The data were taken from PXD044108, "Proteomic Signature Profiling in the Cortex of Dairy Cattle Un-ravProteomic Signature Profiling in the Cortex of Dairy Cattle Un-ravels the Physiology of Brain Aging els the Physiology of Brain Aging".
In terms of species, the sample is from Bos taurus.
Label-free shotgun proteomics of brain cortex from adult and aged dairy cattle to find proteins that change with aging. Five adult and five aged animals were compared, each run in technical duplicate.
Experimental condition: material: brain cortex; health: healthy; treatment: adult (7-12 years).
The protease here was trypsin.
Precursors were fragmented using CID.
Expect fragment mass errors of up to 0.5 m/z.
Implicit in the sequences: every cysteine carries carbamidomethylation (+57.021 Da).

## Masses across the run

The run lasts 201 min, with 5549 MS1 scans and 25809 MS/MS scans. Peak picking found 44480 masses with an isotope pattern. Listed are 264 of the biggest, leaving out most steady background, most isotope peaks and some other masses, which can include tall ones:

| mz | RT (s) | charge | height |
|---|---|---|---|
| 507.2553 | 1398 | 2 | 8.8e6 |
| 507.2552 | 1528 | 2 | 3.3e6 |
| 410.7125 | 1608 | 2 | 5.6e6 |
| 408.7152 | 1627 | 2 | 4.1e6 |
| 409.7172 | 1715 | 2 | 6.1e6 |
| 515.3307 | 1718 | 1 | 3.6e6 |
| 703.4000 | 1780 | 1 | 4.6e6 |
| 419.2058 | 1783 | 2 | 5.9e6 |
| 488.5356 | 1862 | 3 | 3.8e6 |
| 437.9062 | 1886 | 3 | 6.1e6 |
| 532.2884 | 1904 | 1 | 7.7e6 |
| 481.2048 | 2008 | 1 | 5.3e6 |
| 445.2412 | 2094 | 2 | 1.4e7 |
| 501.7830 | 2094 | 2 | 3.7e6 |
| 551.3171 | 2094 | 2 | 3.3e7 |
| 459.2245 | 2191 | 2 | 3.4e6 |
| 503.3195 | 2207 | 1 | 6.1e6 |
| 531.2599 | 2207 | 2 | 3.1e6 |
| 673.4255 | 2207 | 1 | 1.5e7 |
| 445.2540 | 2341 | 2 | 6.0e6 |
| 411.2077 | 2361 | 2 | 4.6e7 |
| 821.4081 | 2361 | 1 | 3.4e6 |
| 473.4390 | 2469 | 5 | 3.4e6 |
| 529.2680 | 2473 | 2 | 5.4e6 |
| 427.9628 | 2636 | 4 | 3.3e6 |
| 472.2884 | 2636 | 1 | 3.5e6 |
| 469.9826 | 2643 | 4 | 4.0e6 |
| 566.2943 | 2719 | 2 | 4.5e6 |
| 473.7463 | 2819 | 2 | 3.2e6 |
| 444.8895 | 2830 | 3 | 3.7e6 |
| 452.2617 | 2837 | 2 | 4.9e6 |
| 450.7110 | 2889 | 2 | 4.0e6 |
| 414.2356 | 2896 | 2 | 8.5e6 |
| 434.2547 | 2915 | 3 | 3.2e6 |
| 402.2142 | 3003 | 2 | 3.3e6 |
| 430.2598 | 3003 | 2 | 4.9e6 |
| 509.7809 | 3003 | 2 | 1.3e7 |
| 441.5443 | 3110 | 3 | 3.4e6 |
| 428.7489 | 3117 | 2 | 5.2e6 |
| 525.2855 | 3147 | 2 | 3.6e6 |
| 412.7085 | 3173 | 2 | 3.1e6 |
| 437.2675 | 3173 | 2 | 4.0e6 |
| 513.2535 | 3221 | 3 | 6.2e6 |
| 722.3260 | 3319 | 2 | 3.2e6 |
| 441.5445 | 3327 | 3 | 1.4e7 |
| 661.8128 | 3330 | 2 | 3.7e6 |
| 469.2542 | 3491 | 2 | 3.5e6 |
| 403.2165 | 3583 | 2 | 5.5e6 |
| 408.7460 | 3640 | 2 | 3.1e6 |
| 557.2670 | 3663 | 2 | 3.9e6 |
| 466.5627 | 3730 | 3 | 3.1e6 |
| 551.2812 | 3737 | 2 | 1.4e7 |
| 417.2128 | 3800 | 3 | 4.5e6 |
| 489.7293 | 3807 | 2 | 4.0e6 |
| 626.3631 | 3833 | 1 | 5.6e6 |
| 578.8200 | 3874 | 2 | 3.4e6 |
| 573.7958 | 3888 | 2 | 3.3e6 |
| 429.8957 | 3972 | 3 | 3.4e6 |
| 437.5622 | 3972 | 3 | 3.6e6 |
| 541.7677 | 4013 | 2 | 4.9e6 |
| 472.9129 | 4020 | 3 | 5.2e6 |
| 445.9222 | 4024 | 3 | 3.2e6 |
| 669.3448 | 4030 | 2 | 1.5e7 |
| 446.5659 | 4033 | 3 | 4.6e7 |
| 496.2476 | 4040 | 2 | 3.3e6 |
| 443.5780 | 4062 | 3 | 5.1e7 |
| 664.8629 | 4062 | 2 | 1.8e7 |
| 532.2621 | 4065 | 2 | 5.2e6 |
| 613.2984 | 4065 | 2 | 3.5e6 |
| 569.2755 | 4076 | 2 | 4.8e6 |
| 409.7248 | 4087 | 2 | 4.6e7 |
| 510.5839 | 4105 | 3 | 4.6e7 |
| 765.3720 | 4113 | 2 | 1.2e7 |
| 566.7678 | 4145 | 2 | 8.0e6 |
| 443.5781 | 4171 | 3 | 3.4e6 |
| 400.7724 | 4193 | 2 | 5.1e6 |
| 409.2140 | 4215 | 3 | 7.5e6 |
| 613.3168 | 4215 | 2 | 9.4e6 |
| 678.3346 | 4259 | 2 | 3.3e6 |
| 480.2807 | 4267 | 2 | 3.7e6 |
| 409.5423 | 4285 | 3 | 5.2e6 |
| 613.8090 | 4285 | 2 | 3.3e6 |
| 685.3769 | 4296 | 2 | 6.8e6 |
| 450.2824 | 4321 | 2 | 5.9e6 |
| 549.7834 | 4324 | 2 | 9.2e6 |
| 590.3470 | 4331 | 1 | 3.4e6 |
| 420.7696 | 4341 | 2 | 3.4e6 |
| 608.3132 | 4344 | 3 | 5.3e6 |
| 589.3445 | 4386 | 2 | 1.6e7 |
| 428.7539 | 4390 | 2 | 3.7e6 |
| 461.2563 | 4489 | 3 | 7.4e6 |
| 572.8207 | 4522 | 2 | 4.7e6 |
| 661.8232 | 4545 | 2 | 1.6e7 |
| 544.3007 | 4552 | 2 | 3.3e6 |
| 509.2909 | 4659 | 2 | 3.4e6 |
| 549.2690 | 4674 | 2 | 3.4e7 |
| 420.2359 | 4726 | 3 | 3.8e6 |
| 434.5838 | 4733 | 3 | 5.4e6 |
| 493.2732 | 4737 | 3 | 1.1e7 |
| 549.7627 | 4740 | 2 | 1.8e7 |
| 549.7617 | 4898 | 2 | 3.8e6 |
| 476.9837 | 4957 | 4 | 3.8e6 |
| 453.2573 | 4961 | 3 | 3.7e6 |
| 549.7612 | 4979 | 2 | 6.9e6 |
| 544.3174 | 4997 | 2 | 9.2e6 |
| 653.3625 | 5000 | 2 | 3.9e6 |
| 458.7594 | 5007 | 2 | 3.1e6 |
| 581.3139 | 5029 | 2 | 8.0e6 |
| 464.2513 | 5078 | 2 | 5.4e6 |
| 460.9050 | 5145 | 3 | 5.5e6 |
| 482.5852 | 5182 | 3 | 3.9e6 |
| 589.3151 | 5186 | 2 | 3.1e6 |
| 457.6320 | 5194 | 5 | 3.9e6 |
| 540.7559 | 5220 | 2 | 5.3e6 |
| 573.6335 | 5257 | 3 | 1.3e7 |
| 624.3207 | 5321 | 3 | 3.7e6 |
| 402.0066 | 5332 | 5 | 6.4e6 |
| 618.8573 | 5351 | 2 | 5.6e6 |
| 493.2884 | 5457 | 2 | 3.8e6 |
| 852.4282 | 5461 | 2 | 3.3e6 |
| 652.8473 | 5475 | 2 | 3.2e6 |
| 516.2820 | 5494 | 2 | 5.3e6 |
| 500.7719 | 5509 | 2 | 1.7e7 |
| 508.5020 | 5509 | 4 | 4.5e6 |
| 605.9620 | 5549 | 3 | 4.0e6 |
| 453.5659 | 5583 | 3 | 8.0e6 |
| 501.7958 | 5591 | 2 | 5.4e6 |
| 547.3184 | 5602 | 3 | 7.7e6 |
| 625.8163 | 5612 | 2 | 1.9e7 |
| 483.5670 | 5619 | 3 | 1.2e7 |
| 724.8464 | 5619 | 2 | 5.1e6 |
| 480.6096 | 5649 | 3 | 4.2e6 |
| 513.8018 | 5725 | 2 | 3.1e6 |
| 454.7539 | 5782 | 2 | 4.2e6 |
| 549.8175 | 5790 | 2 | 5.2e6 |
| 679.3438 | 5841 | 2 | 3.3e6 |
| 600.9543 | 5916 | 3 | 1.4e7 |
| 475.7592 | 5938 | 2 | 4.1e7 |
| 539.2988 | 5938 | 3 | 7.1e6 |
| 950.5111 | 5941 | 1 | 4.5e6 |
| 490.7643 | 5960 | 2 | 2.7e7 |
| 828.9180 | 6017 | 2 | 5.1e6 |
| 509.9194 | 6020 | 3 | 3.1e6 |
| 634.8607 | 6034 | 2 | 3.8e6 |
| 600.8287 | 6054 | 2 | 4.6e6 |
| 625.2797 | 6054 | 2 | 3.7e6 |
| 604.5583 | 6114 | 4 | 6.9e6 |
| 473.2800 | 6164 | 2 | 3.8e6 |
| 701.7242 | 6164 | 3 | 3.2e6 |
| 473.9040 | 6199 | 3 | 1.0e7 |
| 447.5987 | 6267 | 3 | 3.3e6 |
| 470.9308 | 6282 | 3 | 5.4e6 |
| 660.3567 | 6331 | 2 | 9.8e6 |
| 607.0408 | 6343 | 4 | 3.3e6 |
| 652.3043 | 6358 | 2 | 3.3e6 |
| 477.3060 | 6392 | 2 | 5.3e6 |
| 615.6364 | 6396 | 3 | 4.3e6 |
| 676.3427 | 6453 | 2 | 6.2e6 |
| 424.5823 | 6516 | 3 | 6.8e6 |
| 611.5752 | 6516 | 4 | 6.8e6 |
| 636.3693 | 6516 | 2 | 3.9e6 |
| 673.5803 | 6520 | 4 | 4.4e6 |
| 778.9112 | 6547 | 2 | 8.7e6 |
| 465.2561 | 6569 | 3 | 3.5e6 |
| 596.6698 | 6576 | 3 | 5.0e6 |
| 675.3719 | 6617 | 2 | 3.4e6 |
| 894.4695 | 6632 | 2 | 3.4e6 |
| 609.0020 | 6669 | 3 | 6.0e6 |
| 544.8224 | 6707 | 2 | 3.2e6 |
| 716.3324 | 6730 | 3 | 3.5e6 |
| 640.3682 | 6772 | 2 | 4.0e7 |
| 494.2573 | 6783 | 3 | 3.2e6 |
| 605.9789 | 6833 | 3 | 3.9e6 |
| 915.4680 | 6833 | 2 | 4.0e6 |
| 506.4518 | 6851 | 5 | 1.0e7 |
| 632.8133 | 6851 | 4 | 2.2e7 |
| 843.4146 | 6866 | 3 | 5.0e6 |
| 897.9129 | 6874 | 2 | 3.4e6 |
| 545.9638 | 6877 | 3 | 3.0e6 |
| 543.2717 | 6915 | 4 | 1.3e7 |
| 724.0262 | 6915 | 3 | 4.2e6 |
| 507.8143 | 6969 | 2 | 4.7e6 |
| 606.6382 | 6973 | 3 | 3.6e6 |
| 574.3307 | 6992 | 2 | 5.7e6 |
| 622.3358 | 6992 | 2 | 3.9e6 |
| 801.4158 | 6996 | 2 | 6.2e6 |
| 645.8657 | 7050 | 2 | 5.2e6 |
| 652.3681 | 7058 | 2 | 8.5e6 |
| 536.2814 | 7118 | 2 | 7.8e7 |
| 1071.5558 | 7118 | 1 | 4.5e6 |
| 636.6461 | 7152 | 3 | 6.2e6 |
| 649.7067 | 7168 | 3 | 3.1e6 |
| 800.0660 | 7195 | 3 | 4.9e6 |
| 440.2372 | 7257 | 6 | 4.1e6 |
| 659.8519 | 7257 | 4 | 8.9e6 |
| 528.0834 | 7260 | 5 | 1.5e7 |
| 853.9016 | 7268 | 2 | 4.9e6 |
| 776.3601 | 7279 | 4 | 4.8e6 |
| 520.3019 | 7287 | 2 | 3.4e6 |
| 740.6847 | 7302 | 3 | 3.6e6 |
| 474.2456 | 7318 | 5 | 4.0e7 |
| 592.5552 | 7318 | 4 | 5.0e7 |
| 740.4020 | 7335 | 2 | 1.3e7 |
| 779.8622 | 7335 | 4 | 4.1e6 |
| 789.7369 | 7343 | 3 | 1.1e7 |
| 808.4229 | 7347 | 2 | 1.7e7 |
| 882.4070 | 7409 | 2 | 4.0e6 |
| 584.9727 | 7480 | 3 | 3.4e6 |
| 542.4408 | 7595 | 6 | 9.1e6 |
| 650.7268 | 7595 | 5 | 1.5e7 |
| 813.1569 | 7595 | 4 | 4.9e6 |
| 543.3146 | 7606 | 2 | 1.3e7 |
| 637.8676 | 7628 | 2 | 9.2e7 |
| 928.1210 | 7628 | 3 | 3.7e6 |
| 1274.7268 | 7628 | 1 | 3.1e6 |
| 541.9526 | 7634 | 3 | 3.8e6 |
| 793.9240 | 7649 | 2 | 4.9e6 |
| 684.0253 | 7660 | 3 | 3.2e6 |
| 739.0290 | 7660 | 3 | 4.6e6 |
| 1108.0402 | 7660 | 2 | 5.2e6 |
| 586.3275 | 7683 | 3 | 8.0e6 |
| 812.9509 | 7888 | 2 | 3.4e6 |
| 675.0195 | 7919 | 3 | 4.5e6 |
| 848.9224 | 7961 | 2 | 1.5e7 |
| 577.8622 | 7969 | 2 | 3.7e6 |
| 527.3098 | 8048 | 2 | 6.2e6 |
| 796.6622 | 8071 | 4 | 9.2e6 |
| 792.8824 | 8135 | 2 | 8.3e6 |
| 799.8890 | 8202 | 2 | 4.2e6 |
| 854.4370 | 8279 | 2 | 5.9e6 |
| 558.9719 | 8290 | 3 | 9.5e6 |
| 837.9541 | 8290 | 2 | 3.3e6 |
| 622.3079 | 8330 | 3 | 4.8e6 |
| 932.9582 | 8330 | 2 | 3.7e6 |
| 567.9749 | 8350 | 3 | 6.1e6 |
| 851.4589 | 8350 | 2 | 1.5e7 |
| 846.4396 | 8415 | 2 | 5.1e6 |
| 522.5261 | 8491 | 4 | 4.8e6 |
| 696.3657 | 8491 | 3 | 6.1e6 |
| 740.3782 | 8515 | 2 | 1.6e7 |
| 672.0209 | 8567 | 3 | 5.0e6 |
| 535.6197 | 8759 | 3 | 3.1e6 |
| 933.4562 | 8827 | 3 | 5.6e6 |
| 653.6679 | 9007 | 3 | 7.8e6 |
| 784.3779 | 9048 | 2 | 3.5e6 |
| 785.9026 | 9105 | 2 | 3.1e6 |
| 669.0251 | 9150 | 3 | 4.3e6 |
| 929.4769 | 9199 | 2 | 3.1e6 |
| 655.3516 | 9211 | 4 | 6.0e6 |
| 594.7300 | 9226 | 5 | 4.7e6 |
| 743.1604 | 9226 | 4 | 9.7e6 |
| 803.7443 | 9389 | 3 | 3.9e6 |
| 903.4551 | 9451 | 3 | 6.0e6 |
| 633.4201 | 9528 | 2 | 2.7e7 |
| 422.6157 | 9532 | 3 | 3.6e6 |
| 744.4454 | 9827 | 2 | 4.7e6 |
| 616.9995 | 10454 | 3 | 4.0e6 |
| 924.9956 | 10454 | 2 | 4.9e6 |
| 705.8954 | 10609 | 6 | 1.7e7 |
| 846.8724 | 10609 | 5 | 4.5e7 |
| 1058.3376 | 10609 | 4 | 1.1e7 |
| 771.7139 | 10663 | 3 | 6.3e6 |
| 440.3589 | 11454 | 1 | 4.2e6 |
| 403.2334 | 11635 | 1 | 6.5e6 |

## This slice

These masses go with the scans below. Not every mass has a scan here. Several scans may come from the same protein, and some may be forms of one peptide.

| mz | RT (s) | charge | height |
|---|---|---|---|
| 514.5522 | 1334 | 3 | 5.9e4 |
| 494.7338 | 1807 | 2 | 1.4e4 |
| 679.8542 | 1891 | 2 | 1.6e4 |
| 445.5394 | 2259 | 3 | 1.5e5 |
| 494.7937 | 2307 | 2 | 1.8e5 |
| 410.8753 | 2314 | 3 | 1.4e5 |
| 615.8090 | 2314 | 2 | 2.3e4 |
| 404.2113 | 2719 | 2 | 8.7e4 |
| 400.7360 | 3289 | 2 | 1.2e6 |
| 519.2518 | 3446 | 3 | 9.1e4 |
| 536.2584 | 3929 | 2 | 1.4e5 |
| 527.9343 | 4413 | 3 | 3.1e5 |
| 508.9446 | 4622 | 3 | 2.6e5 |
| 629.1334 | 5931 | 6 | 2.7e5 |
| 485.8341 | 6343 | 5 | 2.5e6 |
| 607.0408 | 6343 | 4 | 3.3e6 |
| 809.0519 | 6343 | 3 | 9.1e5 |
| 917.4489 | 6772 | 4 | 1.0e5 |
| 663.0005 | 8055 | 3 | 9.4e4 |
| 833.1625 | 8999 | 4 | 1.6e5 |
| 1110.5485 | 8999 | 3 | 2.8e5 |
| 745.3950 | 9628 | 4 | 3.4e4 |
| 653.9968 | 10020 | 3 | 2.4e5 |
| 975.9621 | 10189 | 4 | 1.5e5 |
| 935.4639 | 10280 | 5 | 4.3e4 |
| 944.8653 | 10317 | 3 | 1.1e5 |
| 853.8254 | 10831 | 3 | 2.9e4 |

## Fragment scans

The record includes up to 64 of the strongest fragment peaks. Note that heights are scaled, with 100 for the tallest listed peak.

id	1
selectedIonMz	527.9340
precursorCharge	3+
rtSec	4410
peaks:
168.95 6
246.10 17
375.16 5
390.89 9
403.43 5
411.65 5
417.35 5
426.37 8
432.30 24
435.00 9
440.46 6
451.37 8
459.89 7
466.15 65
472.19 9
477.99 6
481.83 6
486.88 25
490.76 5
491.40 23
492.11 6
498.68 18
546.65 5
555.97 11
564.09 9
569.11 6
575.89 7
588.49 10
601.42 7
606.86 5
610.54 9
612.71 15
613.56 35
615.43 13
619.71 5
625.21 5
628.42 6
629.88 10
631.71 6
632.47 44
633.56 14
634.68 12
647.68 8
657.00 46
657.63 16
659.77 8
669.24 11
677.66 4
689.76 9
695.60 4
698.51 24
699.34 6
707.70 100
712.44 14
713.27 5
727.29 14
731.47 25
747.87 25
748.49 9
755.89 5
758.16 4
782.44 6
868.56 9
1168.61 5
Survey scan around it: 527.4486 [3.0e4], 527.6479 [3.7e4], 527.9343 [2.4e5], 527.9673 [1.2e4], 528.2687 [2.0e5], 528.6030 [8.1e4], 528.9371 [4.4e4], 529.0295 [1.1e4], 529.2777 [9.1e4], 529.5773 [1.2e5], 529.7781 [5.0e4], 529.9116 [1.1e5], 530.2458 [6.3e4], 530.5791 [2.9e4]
What each peak is:
707.70  y13^2+
657.00  y12^2+
632.47  y6
613.56  y11^2+
731.47  y7
698.51  y13-H2O^2+
432.30  y4
491.40  y9^2+
246.10  y2
633.56  y6 isotope
615.43  y6-NH3
669.24  b13^2+
555.97  y10^2+
868.56  y8
435.00  y8^2+
472.19  b5 or y13^3+
575.89  b11^2+
601.42  b6
375.16  y3
755.89  y14^2+
417.35  b8-H2O^2+
695.60  b14-H2O^2+
Proposed peptide: APTSDEIHVTVGEAR
Reliability: 99%
Source protein: Protein kinase C gamma type (PRKCG, P05128)

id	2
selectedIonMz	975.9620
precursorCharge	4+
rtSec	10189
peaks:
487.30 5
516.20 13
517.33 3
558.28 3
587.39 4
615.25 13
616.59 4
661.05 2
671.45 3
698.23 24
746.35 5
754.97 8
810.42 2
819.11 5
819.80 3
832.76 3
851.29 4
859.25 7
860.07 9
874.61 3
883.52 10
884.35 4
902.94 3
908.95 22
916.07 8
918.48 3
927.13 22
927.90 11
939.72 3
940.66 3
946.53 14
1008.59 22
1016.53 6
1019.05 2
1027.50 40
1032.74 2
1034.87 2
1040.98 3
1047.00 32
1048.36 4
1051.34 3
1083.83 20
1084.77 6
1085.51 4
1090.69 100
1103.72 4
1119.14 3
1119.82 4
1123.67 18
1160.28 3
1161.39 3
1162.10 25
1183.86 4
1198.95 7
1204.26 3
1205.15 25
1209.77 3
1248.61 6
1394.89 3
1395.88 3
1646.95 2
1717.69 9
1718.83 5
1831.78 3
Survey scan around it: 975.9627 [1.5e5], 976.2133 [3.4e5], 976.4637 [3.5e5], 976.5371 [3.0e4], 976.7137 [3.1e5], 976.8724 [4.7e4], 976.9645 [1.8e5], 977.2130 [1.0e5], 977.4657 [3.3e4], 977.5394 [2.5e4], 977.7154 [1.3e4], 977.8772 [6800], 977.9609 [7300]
What each peak is:
1090.69  y28^3+
1027.50  y18^2+
1047.00  y27^3+
698.23  y12^2+ or y6-NH3
1008.59  y26^3+
908.95  y24^3+
927.13  y16^2+
1083.83  y19^2+
946.53  y25^3+
516.20  b4-H2O
615.25  b5-H2O
883.52  y15^2+
1717.69  b14-H2O
916.07  b15-H2O^2+
1718.83  b14-H2O isotope
819.11  y14^2+
487.30  y4
1183.86  y21^2+
851.29  a7
1119.14  y20^2+
517.33  b4-H2O isotope
1831.78  b15-NH3
Proposed peptide: ECEDVMDWINDKEAIVTSEELGQDLEHVEVLQK
Reliability: 99%
Source protein: Spectrin alpha chain, non-erythrocytic 1 (SPTAN1, E1BFB0)

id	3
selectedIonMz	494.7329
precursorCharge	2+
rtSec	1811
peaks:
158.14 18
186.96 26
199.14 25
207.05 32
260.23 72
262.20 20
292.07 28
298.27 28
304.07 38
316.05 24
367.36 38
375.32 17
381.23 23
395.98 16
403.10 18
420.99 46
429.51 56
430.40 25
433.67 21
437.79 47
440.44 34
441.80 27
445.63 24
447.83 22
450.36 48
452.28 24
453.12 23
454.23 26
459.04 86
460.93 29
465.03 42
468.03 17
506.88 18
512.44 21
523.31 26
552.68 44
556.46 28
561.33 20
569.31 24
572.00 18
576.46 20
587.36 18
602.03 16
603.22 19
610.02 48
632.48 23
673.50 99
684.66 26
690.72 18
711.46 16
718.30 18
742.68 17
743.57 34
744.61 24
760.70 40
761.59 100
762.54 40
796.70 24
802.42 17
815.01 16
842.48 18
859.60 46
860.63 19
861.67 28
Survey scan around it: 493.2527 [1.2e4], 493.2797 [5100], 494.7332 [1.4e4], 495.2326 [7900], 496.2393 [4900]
What each peak is:
673.50  y6
186.96  b2
316.05  b3
576.46  y5
842.48  b8
802.42  y7
Proposed peptide: ADEPDQVSK
Reliability: 99%
Source protein: Ankyrin-1 (ANK1, A0AAA9SPF9)

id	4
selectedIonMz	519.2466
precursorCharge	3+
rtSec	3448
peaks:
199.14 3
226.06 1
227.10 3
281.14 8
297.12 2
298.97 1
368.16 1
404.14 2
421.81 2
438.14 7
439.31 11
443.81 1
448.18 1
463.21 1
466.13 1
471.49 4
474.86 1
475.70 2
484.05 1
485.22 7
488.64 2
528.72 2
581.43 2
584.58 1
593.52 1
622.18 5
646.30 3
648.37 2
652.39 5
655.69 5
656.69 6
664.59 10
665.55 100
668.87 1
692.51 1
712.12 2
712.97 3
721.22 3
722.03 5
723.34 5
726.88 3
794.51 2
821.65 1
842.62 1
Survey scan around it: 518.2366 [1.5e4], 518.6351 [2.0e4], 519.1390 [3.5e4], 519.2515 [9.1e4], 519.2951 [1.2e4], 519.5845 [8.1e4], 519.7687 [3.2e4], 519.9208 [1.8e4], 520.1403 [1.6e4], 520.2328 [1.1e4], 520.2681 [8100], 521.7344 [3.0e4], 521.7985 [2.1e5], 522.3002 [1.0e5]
What each peak is:
665.55  y13^2+
722.03  y14^2+
471.49  y9^2+
227.10  b2
199.14  a2
712.97  y14-H2O^2+
421.81  y8^2+
Proposed peptide: LLSGEDVGHDEGATR
Reliability: 90%
Source protein: a variant or close relative of Spectrin beta chain (SPTBN1, A0A3Q1MXU7)

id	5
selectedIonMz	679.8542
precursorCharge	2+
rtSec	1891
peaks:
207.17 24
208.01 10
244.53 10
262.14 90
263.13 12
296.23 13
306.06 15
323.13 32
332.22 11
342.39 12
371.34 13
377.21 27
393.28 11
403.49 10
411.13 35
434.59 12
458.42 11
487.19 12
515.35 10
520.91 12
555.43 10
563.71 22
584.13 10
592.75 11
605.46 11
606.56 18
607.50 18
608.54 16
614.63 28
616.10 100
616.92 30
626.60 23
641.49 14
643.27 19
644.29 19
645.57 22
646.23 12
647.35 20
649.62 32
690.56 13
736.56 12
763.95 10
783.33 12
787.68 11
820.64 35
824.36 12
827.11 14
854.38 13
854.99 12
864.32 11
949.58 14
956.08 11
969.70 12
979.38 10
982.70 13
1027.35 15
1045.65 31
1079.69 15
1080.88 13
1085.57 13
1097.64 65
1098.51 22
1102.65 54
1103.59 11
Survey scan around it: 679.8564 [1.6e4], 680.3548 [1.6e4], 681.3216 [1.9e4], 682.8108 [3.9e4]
What each peak is:
616.10  y13^2+
262.14  y2
1097.64  b12
1102.65  y12
411.13  b4 or y8^2+
820.64  y8
1045.65  y11
377.21  y3
1098.51  b12 isotope
1079.69  b12-H2O
296.23  b3-H2O
1085.57  y12-NH3
982.70  b11
1080.88  b12-H2O isotope
736.56  b9-H2O
393.28  b4-H2O
1103.59  y12 isotope
605.46  y5
Proposed peptide: KKGPGAGSALDDSR
Reliability: 99%
Source protein: AP-2 complex subunit alpha (AP2A2, A0A3Q1LIW3)

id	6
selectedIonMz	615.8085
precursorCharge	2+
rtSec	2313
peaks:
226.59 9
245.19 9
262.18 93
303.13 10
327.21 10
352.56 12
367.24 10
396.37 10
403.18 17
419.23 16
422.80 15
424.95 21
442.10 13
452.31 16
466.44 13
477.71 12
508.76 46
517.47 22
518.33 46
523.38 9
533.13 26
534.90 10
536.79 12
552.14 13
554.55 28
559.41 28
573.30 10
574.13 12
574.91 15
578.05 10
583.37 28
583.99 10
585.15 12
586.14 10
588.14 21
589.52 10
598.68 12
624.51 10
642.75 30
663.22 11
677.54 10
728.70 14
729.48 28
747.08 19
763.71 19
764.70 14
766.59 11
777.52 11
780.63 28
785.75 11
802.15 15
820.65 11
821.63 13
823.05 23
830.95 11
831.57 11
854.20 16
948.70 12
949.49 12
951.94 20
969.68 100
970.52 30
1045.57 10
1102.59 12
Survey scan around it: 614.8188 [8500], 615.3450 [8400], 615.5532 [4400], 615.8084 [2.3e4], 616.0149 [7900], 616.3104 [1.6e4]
Relative to scan 5, the neutral mass is about 128.09 Da lighter. Recurring here: that scan's y2, y8, y11 and y12. Shifted by that mass, divided by the ion's charge: scan 5's b12 to 969.68 (b11 here), y13^2+ to 552.14 (y12^2+ here).
What each peak is:
969.68  b11
262.18  y2
970.52  b11 isotope
552.14  y12^2+
948.70  y10
1102.59  y12
820.65  y8
1045.57  y11
523.38  y11^2+
245.19  y2-NH3
Proposed peptide: KGPGAGSALDDSR
Reliability: 99%
Source protein: AP-2 complex subunit alpha (AP2A2, A0A3Q1LIW3)

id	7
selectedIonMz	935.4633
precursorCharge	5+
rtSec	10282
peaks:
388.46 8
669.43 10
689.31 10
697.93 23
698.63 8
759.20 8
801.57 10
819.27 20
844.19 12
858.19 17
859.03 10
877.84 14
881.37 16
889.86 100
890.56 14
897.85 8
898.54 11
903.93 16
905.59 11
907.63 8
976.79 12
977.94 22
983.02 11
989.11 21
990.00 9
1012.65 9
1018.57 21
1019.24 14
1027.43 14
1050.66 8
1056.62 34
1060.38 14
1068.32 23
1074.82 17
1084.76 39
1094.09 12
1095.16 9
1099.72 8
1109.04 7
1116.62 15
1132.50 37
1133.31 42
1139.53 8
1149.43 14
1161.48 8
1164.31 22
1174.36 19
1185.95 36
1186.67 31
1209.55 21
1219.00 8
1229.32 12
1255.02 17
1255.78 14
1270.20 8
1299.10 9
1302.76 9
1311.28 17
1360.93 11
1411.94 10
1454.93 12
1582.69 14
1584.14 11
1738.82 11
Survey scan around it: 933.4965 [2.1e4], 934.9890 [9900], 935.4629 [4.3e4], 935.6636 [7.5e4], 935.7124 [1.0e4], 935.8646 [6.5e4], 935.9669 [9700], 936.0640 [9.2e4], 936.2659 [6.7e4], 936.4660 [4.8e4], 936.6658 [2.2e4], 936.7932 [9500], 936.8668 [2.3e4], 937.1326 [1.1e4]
What each peak is:
1056.62  b26^3+
697.93  y12^2+
1209.55  y10
819.27  y14^2+
1255.02  b20^2+
1311.28  b21^2+
1454.93  b24^2+
1094.09  b27^3+
1360.93  b22^2+
1584.14  b26^2+
669.43  y11^2+
1219.00  b19^2+
907.63  b22^3+
1161.48  y30^3+
388.46  y3
Proposed peptide: LVQYLRECEDVMDWINDKEAIVTSEELGQDLEHVEVLQK
Reliability: 90%
Source protein: Spectrin alpha chain, non-erythrocytic 1 (SPTAN1, E1BFB0)

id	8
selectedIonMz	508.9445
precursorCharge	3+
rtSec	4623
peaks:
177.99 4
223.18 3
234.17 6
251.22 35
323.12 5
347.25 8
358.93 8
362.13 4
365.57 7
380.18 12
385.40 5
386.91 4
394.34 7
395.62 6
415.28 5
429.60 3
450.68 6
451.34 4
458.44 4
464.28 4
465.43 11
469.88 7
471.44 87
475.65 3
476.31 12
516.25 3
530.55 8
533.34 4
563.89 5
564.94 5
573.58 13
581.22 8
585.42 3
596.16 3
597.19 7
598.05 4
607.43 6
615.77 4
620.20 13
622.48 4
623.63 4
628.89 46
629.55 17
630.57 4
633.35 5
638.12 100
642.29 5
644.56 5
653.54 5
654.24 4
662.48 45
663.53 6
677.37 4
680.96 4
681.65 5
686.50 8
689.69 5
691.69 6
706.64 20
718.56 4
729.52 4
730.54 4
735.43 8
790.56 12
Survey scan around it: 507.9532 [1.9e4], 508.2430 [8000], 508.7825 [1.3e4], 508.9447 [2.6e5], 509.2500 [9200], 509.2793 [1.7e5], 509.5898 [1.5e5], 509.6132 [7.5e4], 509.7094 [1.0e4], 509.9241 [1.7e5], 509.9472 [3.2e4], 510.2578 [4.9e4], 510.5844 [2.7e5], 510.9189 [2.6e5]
What each peak is:
638.12  y10^2+
471.44  y11^3+
628.89  y10-H2O^2+
662.48  y5
251.22  b2
706.64  y11^2+
573.58  y9^2+
476.31  y4
380.18  b3
790.56  y6
581.22  b9-H2O^2+ or b9-NH3^2+
735.43  b6
347.25  y3
663.53  y5 isotope
607.43  b5
633.35  b10^2+
223.18  a2
Proposed peptide: LHELNQKWESLK
Reliability: 99%
Source protein: Spectrin alpha chain, non-erythrocytic 1 (SPTAN1, E1BFB0)

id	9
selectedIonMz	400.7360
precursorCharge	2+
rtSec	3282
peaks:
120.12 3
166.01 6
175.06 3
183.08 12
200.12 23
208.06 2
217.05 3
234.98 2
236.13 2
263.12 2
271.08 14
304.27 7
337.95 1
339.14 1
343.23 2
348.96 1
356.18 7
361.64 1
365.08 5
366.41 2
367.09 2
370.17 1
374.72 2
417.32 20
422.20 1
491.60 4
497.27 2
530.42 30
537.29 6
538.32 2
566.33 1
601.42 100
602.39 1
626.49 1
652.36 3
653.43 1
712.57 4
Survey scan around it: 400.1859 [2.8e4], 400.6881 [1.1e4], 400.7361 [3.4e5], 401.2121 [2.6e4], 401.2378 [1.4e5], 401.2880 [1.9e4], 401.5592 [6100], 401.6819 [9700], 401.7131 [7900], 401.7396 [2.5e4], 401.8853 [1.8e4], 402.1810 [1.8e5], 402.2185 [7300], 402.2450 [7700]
What each peak is:
601.42  y5
530.42  y4
200.12  b2
417.32  y3
271.08  b3
183.08  b2-NH3
304.27  y2
712.57  y6-NH3
175.06  y1
497.27  b5
602.39  y5 isotope
Proposed peptide: AQALLER
Reliability: 90%

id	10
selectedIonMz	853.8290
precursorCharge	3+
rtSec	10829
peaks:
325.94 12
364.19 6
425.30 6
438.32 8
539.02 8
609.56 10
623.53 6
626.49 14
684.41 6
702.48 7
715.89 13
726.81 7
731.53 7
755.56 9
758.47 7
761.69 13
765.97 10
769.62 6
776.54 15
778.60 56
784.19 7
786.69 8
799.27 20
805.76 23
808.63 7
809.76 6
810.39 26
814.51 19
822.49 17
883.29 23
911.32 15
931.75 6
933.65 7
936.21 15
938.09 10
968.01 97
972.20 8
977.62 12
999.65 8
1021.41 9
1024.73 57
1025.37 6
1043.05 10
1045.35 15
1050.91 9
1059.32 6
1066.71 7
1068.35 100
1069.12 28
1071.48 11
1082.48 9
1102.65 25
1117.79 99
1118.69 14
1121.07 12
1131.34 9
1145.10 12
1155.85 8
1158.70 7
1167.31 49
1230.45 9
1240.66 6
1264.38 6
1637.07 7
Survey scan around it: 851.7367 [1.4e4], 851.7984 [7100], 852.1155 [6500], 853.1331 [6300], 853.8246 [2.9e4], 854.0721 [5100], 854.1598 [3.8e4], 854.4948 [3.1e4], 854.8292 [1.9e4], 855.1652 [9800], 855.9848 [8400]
What each peak is:
1068.35  y19^2+
1117.79  y20^2+
968.01  y17^2+
1024.73  y18^2+
778.60  y21^3+
1167.31  y21^2+
822.49  b8
776.54  y7
626.49  b6
755.56  y13^2+
758.47  y7-H2O
1059.32  y19-H2O^2+
425.30  b4
Proposed peptide: LLVVSNPVDILTYVAWKISGFPK
Reliability: 90%
Source protein: L-lactate dehydrogenase A chain (LDHA, P19858)

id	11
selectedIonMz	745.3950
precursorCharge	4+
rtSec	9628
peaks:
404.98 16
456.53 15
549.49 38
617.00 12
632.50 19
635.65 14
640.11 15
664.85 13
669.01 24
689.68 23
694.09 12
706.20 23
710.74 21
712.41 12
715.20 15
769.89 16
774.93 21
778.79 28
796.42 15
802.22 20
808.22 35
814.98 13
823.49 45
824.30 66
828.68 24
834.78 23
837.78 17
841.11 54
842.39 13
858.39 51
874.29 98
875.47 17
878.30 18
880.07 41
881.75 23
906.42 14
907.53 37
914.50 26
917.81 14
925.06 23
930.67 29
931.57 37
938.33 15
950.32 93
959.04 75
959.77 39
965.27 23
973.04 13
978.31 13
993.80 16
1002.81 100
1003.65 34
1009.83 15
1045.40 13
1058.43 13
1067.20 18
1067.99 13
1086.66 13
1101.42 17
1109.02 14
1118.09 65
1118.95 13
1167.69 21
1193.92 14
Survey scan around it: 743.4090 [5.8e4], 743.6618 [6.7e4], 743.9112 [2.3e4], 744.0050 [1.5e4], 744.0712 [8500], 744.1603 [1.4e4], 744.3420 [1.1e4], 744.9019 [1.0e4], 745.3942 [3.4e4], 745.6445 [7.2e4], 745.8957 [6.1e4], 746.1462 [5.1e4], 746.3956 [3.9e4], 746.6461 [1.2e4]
What each peak is:
1002.81  y19^2+
874.29  y16^2+ or b26^3+
959.04  y18^2+
1118.09  y21^2+
841.11  b17^2+
823.49  y15^2+
549.49  y15^3+
907.53  y26^3+
930.67  y17^2+
669.01  y19^3+
774.93  y14^2+
1067.20  y20^2+
1101.42  b12-H2O
Proposed peptide: MGASIDAVTESGLTPLHVASFMGHLPIVK
Reliability: 99%
Source protein: Ankyrin-1 (ANK1, A0AAA9SPF9)

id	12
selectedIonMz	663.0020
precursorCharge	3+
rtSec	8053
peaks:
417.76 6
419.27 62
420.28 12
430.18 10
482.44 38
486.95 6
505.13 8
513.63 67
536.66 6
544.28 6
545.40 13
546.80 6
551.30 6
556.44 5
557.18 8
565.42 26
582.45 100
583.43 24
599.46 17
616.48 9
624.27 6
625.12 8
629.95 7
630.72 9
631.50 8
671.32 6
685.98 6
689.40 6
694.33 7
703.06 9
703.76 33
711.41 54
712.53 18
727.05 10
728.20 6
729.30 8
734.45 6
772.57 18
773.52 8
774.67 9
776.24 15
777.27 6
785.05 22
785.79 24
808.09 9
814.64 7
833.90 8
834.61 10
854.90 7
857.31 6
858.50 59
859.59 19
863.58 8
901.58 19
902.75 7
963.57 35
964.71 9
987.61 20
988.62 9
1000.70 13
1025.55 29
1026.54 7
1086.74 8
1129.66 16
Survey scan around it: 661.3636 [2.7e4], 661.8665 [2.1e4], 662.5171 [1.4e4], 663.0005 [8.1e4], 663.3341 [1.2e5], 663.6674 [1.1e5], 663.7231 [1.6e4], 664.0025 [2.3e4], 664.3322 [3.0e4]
What each peak is:
582.45  y4
419.27  y3
858.50  y6
711.41  y5
703.76  b12^2+
565.42  b10^2+ or y4-NH3
583.43  y4 isotope
785.05  b13^2+
987.61  y7
859.59  y6 isotope
901.58  b8
772.57  b7
712.53  y5 isotope
1129.66  b10
545.40  b5
1000.70  b9
420.28  y3 isotope
988.62  y7 isotope
773.52  b7 isotope
1086.74  y8
902.75  b8 isotope
629.95  b11-H2O^2+
556.44  b10-H2O^2+
Proposed peptide: TKSDLNIEVEFEYPFR
Reliability: 99%
Source protein: Synaptophysin (SYP, P20488)

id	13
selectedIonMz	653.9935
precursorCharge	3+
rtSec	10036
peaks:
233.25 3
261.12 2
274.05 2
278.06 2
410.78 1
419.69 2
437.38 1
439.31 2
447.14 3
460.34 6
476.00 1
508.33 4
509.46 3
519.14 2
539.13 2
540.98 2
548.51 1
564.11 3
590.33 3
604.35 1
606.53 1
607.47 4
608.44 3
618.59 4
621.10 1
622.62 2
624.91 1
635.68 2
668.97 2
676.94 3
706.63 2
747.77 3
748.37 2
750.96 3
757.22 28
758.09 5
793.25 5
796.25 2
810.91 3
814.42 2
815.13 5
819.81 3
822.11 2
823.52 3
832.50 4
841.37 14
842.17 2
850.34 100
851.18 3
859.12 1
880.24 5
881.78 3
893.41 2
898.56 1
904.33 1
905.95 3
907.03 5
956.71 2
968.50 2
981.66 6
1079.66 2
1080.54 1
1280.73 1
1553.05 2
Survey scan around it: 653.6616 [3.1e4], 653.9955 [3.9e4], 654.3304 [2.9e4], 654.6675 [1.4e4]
What each peak is:
850.34  y14^2+
757.22  y12^2+
981.66  y8
880.24  y7
793.25  y6
508.33  y4
832.50  b14-H2O^2+
607.47  y5
676.94  b11^2+
233.25  a2
447.14  b4
590.33  y5-NH3
814.42  y13^2+
Proposed peptide: FLADFRDLTSWVTEMK at M+1
Reliability: 85%
Source protein: Spectrin alpha chain, non-erythrocytic 1 (SPTAN1, E1BFB0)

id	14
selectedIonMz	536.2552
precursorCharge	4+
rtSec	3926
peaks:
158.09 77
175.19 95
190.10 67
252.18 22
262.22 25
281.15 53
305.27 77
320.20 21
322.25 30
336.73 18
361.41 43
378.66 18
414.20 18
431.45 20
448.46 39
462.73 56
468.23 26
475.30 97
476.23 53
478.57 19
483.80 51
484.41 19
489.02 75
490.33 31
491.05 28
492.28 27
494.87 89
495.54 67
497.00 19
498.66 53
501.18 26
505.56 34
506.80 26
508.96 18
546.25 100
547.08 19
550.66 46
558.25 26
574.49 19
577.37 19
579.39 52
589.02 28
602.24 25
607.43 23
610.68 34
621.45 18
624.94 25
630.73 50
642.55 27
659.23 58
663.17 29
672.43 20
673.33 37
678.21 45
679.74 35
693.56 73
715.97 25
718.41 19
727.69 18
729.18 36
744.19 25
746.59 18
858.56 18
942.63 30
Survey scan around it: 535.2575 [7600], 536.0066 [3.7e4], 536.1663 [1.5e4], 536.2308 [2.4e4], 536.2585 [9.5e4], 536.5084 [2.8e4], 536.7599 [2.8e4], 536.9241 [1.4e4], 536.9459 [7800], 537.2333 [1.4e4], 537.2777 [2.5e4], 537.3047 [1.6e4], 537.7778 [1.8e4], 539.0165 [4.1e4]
What each peak is:
546.25  y5
475.30  y4
175.19  y1
495.54  b12^3+
579.39  y14^3+
630.73  y16^3+
673.33  b6
642.55  y11^2+
547.08  y5 isotope
414.20  b10^3+
Proposed peptide: HN[Deamidated]GPEHWHKDFPIANGER
Reliability: 75%
Other candidates: HNGPEHWHKDFPIANGER at M+1 (5%); HNGPEHWHKDFPIAN[Deamidated]GER (5%)
Either deamidation, or the instrument picked a heavier isotope.
Source protein: Carbonic anhydrase 2 (CA2, P00921)

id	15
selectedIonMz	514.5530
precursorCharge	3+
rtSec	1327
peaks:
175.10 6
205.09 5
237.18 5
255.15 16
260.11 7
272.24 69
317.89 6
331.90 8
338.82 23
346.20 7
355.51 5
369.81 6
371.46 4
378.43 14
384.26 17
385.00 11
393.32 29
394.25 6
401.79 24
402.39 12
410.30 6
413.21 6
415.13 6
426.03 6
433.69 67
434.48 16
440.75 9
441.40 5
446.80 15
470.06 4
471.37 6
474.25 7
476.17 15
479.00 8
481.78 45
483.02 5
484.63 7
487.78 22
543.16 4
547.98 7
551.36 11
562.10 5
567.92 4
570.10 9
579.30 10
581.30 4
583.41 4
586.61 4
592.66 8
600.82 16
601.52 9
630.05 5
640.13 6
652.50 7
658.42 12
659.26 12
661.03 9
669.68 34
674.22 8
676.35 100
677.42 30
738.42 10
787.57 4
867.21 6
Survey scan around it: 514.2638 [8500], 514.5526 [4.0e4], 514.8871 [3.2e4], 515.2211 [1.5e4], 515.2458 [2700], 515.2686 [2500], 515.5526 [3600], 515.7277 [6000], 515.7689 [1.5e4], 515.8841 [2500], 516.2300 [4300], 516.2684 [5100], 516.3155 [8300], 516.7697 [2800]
What each peak is:
676.35  y6
433.69  b7^2+
669.68  y11^2+
677.42  y6 isotope
338.82  y6^2+
600.82  y10^2+
446.80  y11^3+
551.36  y9^2+
579.30  y5
738.42  b6
471.37  y8^2+
369.81  b6^2+
205.09  b2
441.40  b4
567.92  b10^2+
Proposed peptide: GM[Oxidation]HVCHQPGNTCK
Reliability: 98%
Source protein: Synaptophysin (SYP, P20488)

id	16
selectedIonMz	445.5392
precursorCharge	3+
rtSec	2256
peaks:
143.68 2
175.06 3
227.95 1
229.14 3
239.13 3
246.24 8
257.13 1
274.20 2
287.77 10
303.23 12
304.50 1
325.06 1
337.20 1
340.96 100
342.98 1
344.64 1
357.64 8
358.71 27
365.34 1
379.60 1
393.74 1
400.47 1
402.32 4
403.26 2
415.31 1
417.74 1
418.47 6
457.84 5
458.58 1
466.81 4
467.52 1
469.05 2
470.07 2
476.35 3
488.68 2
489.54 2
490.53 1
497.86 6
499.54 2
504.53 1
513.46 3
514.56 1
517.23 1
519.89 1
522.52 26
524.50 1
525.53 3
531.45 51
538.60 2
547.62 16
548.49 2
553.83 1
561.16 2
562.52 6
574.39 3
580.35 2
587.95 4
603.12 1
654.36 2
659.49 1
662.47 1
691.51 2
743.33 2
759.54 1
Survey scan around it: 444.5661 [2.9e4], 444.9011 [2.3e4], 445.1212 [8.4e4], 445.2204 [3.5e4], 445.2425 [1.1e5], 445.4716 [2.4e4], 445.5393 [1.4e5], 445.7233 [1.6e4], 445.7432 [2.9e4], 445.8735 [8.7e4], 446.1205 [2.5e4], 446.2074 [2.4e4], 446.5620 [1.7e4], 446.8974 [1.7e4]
What each peak is:
531.45  y9^2+
522.52  y9-H2O^2+
303.23  y2
287.77  y5^2+
246.24  a2
418.47  y3
457.84  y8-H2O^2+
402.32  y7^2+
587.95  y10^2+
466.81  y8^2+
574.39  y5
175.06  y1
743.33  b6-H2O
Proposed peptide: CLEEN[Deamidated]NGVDKR
Reliability: 45%
Other candidates: CIEENN[Deamidated]GVDKR (30%); CIEEN[Deamidated]NGVDKR (25%)
Source protein: Excitatory amino acid transporter 1 (SLC1A3, P46411) (or a close relative)

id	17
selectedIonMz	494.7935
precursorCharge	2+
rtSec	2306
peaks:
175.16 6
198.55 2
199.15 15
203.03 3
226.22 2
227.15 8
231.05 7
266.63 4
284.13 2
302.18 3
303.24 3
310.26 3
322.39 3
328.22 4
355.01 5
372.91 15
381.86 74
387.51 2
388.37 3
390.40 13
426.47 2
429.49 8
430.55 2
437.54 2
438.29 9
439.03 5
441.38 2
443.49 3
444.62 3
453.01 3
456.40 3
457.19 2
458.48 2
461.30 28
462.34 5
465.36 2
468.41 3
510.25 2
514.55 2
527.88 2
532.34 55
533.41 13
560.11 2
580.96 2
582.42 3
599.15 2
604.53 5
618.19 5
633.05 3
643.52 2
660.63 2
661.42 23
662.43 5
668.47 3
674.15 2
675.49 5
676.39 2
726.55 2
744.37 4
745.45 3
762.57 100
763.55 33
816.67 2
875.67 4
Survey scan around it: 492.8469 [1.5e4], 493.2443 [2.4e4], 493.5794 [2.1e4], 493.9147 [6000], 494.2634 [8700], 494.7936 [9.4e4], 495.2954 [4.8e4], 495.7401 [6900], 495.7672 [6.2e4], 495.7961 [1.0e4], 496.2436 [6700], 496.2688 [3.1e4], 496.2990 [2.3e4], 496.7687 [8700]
What each peak is:
762.57  y7
381.86  y7^2+
532.34  y5
763.55  y7 isotope
461.30  y4
661.42  y6
372.91  y7-H2O^2+
199.15  a2
533.41  y5 isotope
390.40  y3
438.29  y8^2+
227.15  b2
429.49  y8-H2O^2+
175.16  y1
662.43  y6 isotope
462.34  y4 isotope
744.37  y7-H2O
328.22  b3
310.26  b3-H2O
668.47  b7-H2O
303.24  y2
510.25  b5-H2O
Proposed peptide: LITEAASKR
Reliability: 99%
Source protein: Isocitrate dehydrogenase [NAD] subunit alpha, mitochondrial (IDH3A, P41563)

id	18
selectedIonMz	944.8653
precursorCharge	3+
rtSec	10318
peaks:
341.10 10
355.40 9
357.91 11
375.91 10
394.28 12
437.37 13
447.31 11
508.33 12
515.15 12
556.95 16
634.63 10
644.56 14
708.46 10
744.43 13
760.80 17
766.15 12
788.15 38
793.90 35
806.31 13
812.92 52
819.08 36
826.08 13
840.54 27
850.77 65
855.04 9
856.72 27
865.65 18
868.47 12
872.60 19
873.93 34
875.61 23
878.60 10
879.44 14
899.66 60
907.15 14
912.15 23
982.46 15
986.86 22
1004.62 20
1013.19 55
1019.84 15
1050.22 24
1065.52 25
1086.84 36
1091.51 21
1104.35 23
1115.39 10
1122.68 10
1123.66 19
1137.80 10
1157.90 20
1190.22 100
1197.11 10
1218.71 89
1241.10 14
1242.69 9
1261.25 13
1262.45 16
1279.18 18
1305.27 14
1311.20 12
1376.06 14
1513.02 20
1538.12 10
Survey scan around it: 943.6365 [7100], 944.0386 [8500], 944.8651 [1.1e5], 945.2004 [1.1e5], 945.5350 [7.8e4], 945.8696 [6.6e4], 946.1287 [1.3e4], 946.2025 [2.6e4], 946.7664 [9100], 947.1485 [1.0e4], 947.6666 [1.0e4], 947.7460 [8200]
What each peak is:
1190.22  y22^2+
1218.71  y23^2+
850.77  y24^3+
899.66  y8
1013.19  y18^2+
812.92  y23^3+
788.15  b16-H2O^2+
819.08  y15^2+
793.90  y22^3+
1065.52  b11-H2O
912.15  y26^3+
875.61  y16^2+
1091.51  y20^2+
1123.66  y10-H2O
1311.20  y25^2+
447.31  y4
Proposed peptide: VIALGPTGVQFLSPVIVEIPHFASQGR
Reliability: 90%
Source protein: Ankyrin-1 (ANK1, A0AAA9SPF9)

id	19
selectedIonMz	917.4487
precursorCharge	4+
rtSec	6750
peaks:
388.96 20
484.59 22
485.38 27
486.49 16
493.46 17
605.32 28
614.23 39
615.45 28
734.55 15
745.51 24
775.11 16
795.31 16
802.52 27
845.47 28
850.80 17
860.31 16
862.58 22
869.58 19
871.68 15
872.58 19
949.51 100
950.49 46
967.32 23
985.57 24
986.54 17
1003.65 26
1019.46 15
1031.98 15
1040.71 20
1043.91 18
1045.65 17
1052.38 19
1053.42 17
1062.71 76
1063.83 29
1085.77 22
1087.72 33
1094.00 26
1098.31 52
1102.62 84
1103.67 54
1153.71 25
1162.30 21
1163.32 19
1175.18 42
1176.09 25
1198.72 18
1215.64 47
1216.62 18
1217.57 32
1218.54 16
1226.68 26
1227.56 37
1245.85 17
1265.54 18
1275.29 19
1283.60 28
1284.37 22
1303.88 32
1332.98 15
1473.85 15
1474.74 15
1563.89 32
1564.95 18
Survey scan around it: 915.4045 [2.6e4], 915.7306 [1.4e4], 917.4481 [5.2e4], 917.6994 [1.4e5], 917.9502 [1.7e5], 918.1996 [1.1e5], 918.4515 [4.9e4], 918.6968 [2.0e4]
What each peak is:
949.51  y8
1102.62  b10
1062.71  y9
1103.67  b10 isotope
1215.64  b11
950.49  y8 isotope
614.23  b5
1563.89  y13
1303.88  y11
1063.83  y9 isotope
605.32  y5
1283.60  y21^2+
845.47  y7-NH3
485.38  b4
802.52  b7
1003.65  b9
1226.68  y20^2+
745.51  b6
985.57  b9-H2O
967.32  y16-H2O^2+
862.58  y7
1162.30  y19^2+
1040.71  y17^2+
1564.95  y13 isotope
1216.62  b11 isotope
1198.72  b11-NH3
1045.65  y9-NH3
1332.98  y22^2+
734.55  y6
1474.74  b13 isotope
1473.85  b13
Proposed peptide: NRDVEMGNSVIEENEMKKPYQLISQESEIEK
Reliability: 99%
Source protein: Excitatory amino acid transporter 1 (SLC1A3, P46411)

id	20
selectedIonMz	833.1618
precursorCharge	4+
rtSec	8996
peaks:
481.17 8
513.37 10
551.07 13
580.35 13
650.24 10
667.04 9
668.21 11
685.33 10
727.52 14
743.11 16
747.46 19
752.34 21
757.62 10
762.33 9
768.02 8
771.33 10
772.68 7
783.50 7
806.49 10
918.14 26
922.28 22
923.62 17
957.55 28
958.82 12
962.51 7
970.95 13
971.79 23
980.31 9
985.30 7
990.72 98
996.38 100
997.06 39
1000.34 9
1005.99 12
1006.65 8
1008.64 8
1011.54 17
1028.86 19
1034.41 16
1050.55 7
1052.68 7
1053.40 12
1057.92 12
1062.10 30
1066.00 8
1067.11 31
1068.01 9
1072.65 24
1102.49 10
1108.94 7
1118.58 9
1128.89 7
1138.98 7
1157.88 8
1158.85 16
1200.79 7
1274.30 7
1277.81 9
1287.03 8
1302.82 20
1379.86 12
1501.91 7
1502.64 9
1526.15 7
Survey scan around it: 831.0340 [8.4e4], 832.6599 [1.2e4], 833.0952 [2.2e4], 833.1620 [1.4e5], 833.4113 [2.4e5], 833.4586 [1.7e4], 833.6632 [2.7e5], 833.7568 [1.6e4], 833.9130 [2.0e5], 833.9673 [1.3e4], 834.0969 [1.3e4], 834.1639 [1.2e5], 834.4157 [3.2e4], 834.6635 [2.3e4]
What each peak is:
996.38  y28^3+ or b10
1067.11  y30^3+
957.55  y8
971.79  b18^2+
1011.54  y9-NH3
1158.85  y21-H2O^2+
727.52  y6
580.35  y5
806.49  b15-H2O^2+
1000.34  b19^2+
1066.00  b20^2+
783.50  b8
962.51  b18-H2O^2+
1200.79  y11
1501.91  b14
1274.30  y23^2+
Proposed peptide: MVIPGGIDVNTYLQKPSQGMTAADDFFQGTK
Reliability: 90%
Source protein: Dihydropyrimidinase-related protein 1 (CRMP1, A0AAA9TEG5)

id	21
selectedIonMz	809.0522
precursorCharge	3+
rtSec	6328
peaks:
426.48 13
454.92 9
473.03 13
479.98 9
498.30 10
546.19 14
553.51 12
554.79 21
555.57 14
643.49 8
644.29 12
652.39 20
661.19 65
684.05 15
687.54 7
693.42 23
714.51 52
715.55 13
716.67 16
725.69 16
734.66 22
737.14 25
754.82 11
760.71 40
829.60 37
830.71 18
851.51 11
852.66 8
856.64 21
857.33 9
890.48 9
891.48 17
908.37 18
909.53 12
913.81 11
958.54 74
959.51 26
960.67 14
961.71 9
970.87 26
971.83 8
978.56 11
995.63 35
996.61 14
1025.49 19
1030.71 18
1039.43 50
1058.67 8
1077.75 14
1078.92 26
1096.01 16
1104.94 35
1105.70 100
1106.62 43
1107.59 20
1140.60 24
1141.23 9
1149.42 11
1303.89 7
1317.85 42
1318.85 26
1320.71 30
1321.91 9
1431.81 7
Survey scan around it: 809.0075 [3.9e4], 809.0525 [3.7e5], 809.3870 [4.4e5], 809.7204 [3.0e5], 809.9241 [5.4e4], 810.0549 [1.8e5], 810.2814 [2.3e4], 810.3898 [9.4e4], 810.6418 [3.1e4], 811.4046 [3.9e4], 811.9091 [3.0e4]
What each peak is:
1105.70  b9
958.54  b8
661.19  y12^2+
714.51  y6 or b6
1039.43  b18^2+
1106.62  b9 isotope
1317.85  b11
760.71  b20^3+
829.60  b7
1104.94  b19^2+
995.63  y9
1320.71  y12
1318.85  b11 isotope
970.87  b17^2+
959.51  b8 isotope
1078.92  y19^2+
737.14  b19^3+
693.42  b18^3+
734.66  y13^2+
554.79  y10^2+
856.64  y15^2+ or b15^2+
830.71  b7 isotope
725.69  y13-H2O^2+
996.61  y9 isotope
426.48  y7^2+
553.51  b9^2+
851.51  y7
978.56  y9-NH3
913.81  b16^2+
479.98  b8^2+
454.92  y8^2+
852.66  y7 isotope
Proposed peptide: LRFPAEDEFPDLSGHNNHMAK
Reliability: 99%
Source protein: Creatine kinase B-type (CKB, Q5EA61)

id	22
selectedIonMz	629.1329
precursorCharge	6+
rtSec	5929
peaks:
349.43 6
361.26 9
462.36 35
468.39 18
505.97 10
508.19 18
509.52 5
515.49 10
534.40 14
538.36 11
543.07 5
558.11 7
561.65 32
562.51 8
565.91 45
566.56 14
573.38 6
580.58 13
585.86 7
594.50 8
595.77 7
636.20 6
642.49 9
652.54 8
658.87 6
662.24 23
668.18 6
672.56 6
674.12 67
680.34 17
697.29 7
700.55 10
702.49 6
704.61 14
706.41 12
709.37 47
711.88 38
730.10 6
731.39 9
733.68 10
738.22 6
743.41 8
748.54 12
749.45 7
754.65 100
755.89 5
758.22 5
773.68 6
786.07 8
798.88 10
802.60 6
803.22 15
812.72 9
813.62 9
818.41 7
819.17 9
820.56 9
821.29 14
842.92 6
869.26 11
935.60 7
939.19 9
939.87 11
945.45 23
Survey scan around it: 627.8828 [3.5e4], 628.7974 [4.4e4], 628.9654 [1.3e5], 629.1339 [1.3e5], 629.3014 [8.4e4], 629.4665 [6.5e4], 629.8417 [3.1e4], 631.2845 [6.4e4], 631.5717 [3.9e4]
What each peak is:
754.65  b20^3+ or y14^2+
674.12  b18^3+
711.88  b19^3+
462.36  y4
561.65  b10^2+ or y5
468.39  y8^2+
706.41  y6-H2O
869.26  b24^3+
818.41  y15^2+
935.60  y8
Proposed peptide: HGGYKPTDEHKTDLNPDNLQGGDDLDPNYVLSSR at M+2
Reliability: 45%
Other candidates: HGGYKPTDEHKTDLNPDN[Deamidated]LQGGDDLDPNYVLSSR at M+1 (20%); HGGYKPTDEHKTDLN[Deamidated]PDNLQGGDDLDPNYVLSSR at M+1 (20%)
Either deamidation, or the instrument picked a heavier isotope.
Source protein: Creatine kinase B-type (CKB, Q5EA61)

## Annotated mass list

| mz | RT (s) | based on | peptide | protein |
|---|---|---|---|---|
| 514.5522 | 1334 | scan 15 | GM[Oxidation]HVCHQPGNTCK | SYP |
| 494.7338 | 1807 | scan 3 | ADEPDQVSK | ANK1 |
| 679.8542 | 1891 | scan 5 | KKGPGAGSALDDSR | AP2A2 |
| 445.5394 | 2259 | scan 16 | CLEEN[Deamidated]NGVDKR (site uncertain) | SLC1A3 (or a close relative) |
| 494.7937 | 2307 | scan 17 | LITEAASKR | IDH3A |
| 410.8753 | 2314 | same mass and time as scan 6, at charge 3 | KGPGAGSALDDSR | AP2A2 |
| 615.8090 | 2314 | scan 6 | KGPGAGSALDDSR | AP2A2 |
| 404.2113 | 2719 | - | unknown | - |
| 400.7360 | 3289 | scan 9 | AQALLER | - |
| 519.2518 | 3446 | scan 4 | LLSGEDVGHDEGATR | a variant or close relative of SPTBN1 |
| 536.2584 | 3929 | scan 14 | HN[Deamidated]GPEHWHKDFPIANGER (uncertain) | CA2 |
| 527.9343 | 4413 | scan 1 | APTSDEIHVTVGEAR | PRKCG |
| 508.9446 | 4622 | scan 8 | LHELNQKWESLK | SPTAN1 |
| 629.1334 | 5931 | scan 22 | HGGYKPTDEHKTDLNPDNLQGGDDLDPNYVLSSR at M+2 (uncertain) | CKB |
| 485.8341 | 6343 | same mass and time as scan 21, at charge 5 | LRFPAEDEFPDLSGHNNHMAK | CKB |
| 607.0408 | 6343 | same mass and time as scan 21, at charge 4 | LRFPAEDEFPDLSGHNNHMAK | CKB |
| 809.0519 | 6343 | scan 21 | LRFPAEDEFPDLSGHNNHMAK | CKB |
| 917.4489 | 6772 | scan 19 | NRDVEMGNSVIEENEMKKPYQLISQESEIEK | SLC1A3 |
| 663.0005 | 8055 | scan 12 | TKSDLNIEVEFEYPFR | SYP |
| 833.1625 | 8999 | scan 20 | MVIPGGIDVNTYLQKPSQGMTAADDFFQGTK | CRMP1 |
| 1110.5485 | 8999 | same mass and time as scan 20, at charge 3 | MVIPGGIDVNTYLQKPSQGMTAADDFFQGTK | CRMP1 |
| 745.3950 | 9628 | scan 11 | MGASIDAVTESGLTPLHVASFMGHLPIVK | ANK1 |
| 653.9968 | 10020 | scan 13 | FLADFRDLTSWVTEMK at M+1 | SPTAN1 |
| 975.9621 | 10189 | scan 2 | ECEDVMDWINDKEAIVTSEELGQDLEHVEVLQK | SPTAN1 |
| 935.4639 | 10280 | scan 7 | LVQYLRECEDVMDWINDKEAIVTSEELGQDLEHVEVLQK | SPTAN1 |
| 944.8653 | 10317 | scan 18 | VIALGPTGVQFLSPVIVEIPHFASQGR | ANK1 |
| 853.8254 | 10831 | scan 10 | LLVVSNPVDILTYVAWKISGFPK | LDHA |

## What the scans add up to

- Scans 2, 7, 8 and 13: 4 peptides of Spectrin alpha chain, non-erythrocytic 1 (SPTAN1, E1BFB0). These scans cover residues 163-201, 378-393 and 877-888 of its 2489 residues.
- Scans 3, 11 and 18: 3 peptides of Ankyrin-1 (ANK1, A0AAA9SPF9). These scans cover residues 426-454, 906-914 and 1007-1033 of its 1892 residues.
- Scans 5 and 6: 2 peptides of AP-2 complex subunit alpha (AP2A2, A0A3Q1LIW3). These scans cover residues 619-632 of its 978 residues.
- Scans 12 and 15: 2 peptides of Synaptophysin (SYP, P20488). These scans cover residues 61-76 and 179-191 of its 313 residues.
- Scans 16 and 19: 2 peptides of Excitatory amino acid transporter 1 (SLC1A3, P46411). These scans cover residues 375-385 and 504-534 of its 542 residues. 1 of the peptides could also come from a close relative.
- Scans 21 and 22: 2 peptides of Creatine kinase B-type (CKB, Q5EA61). These scans cover residues 12-32 and 97-130 of its 381 residues.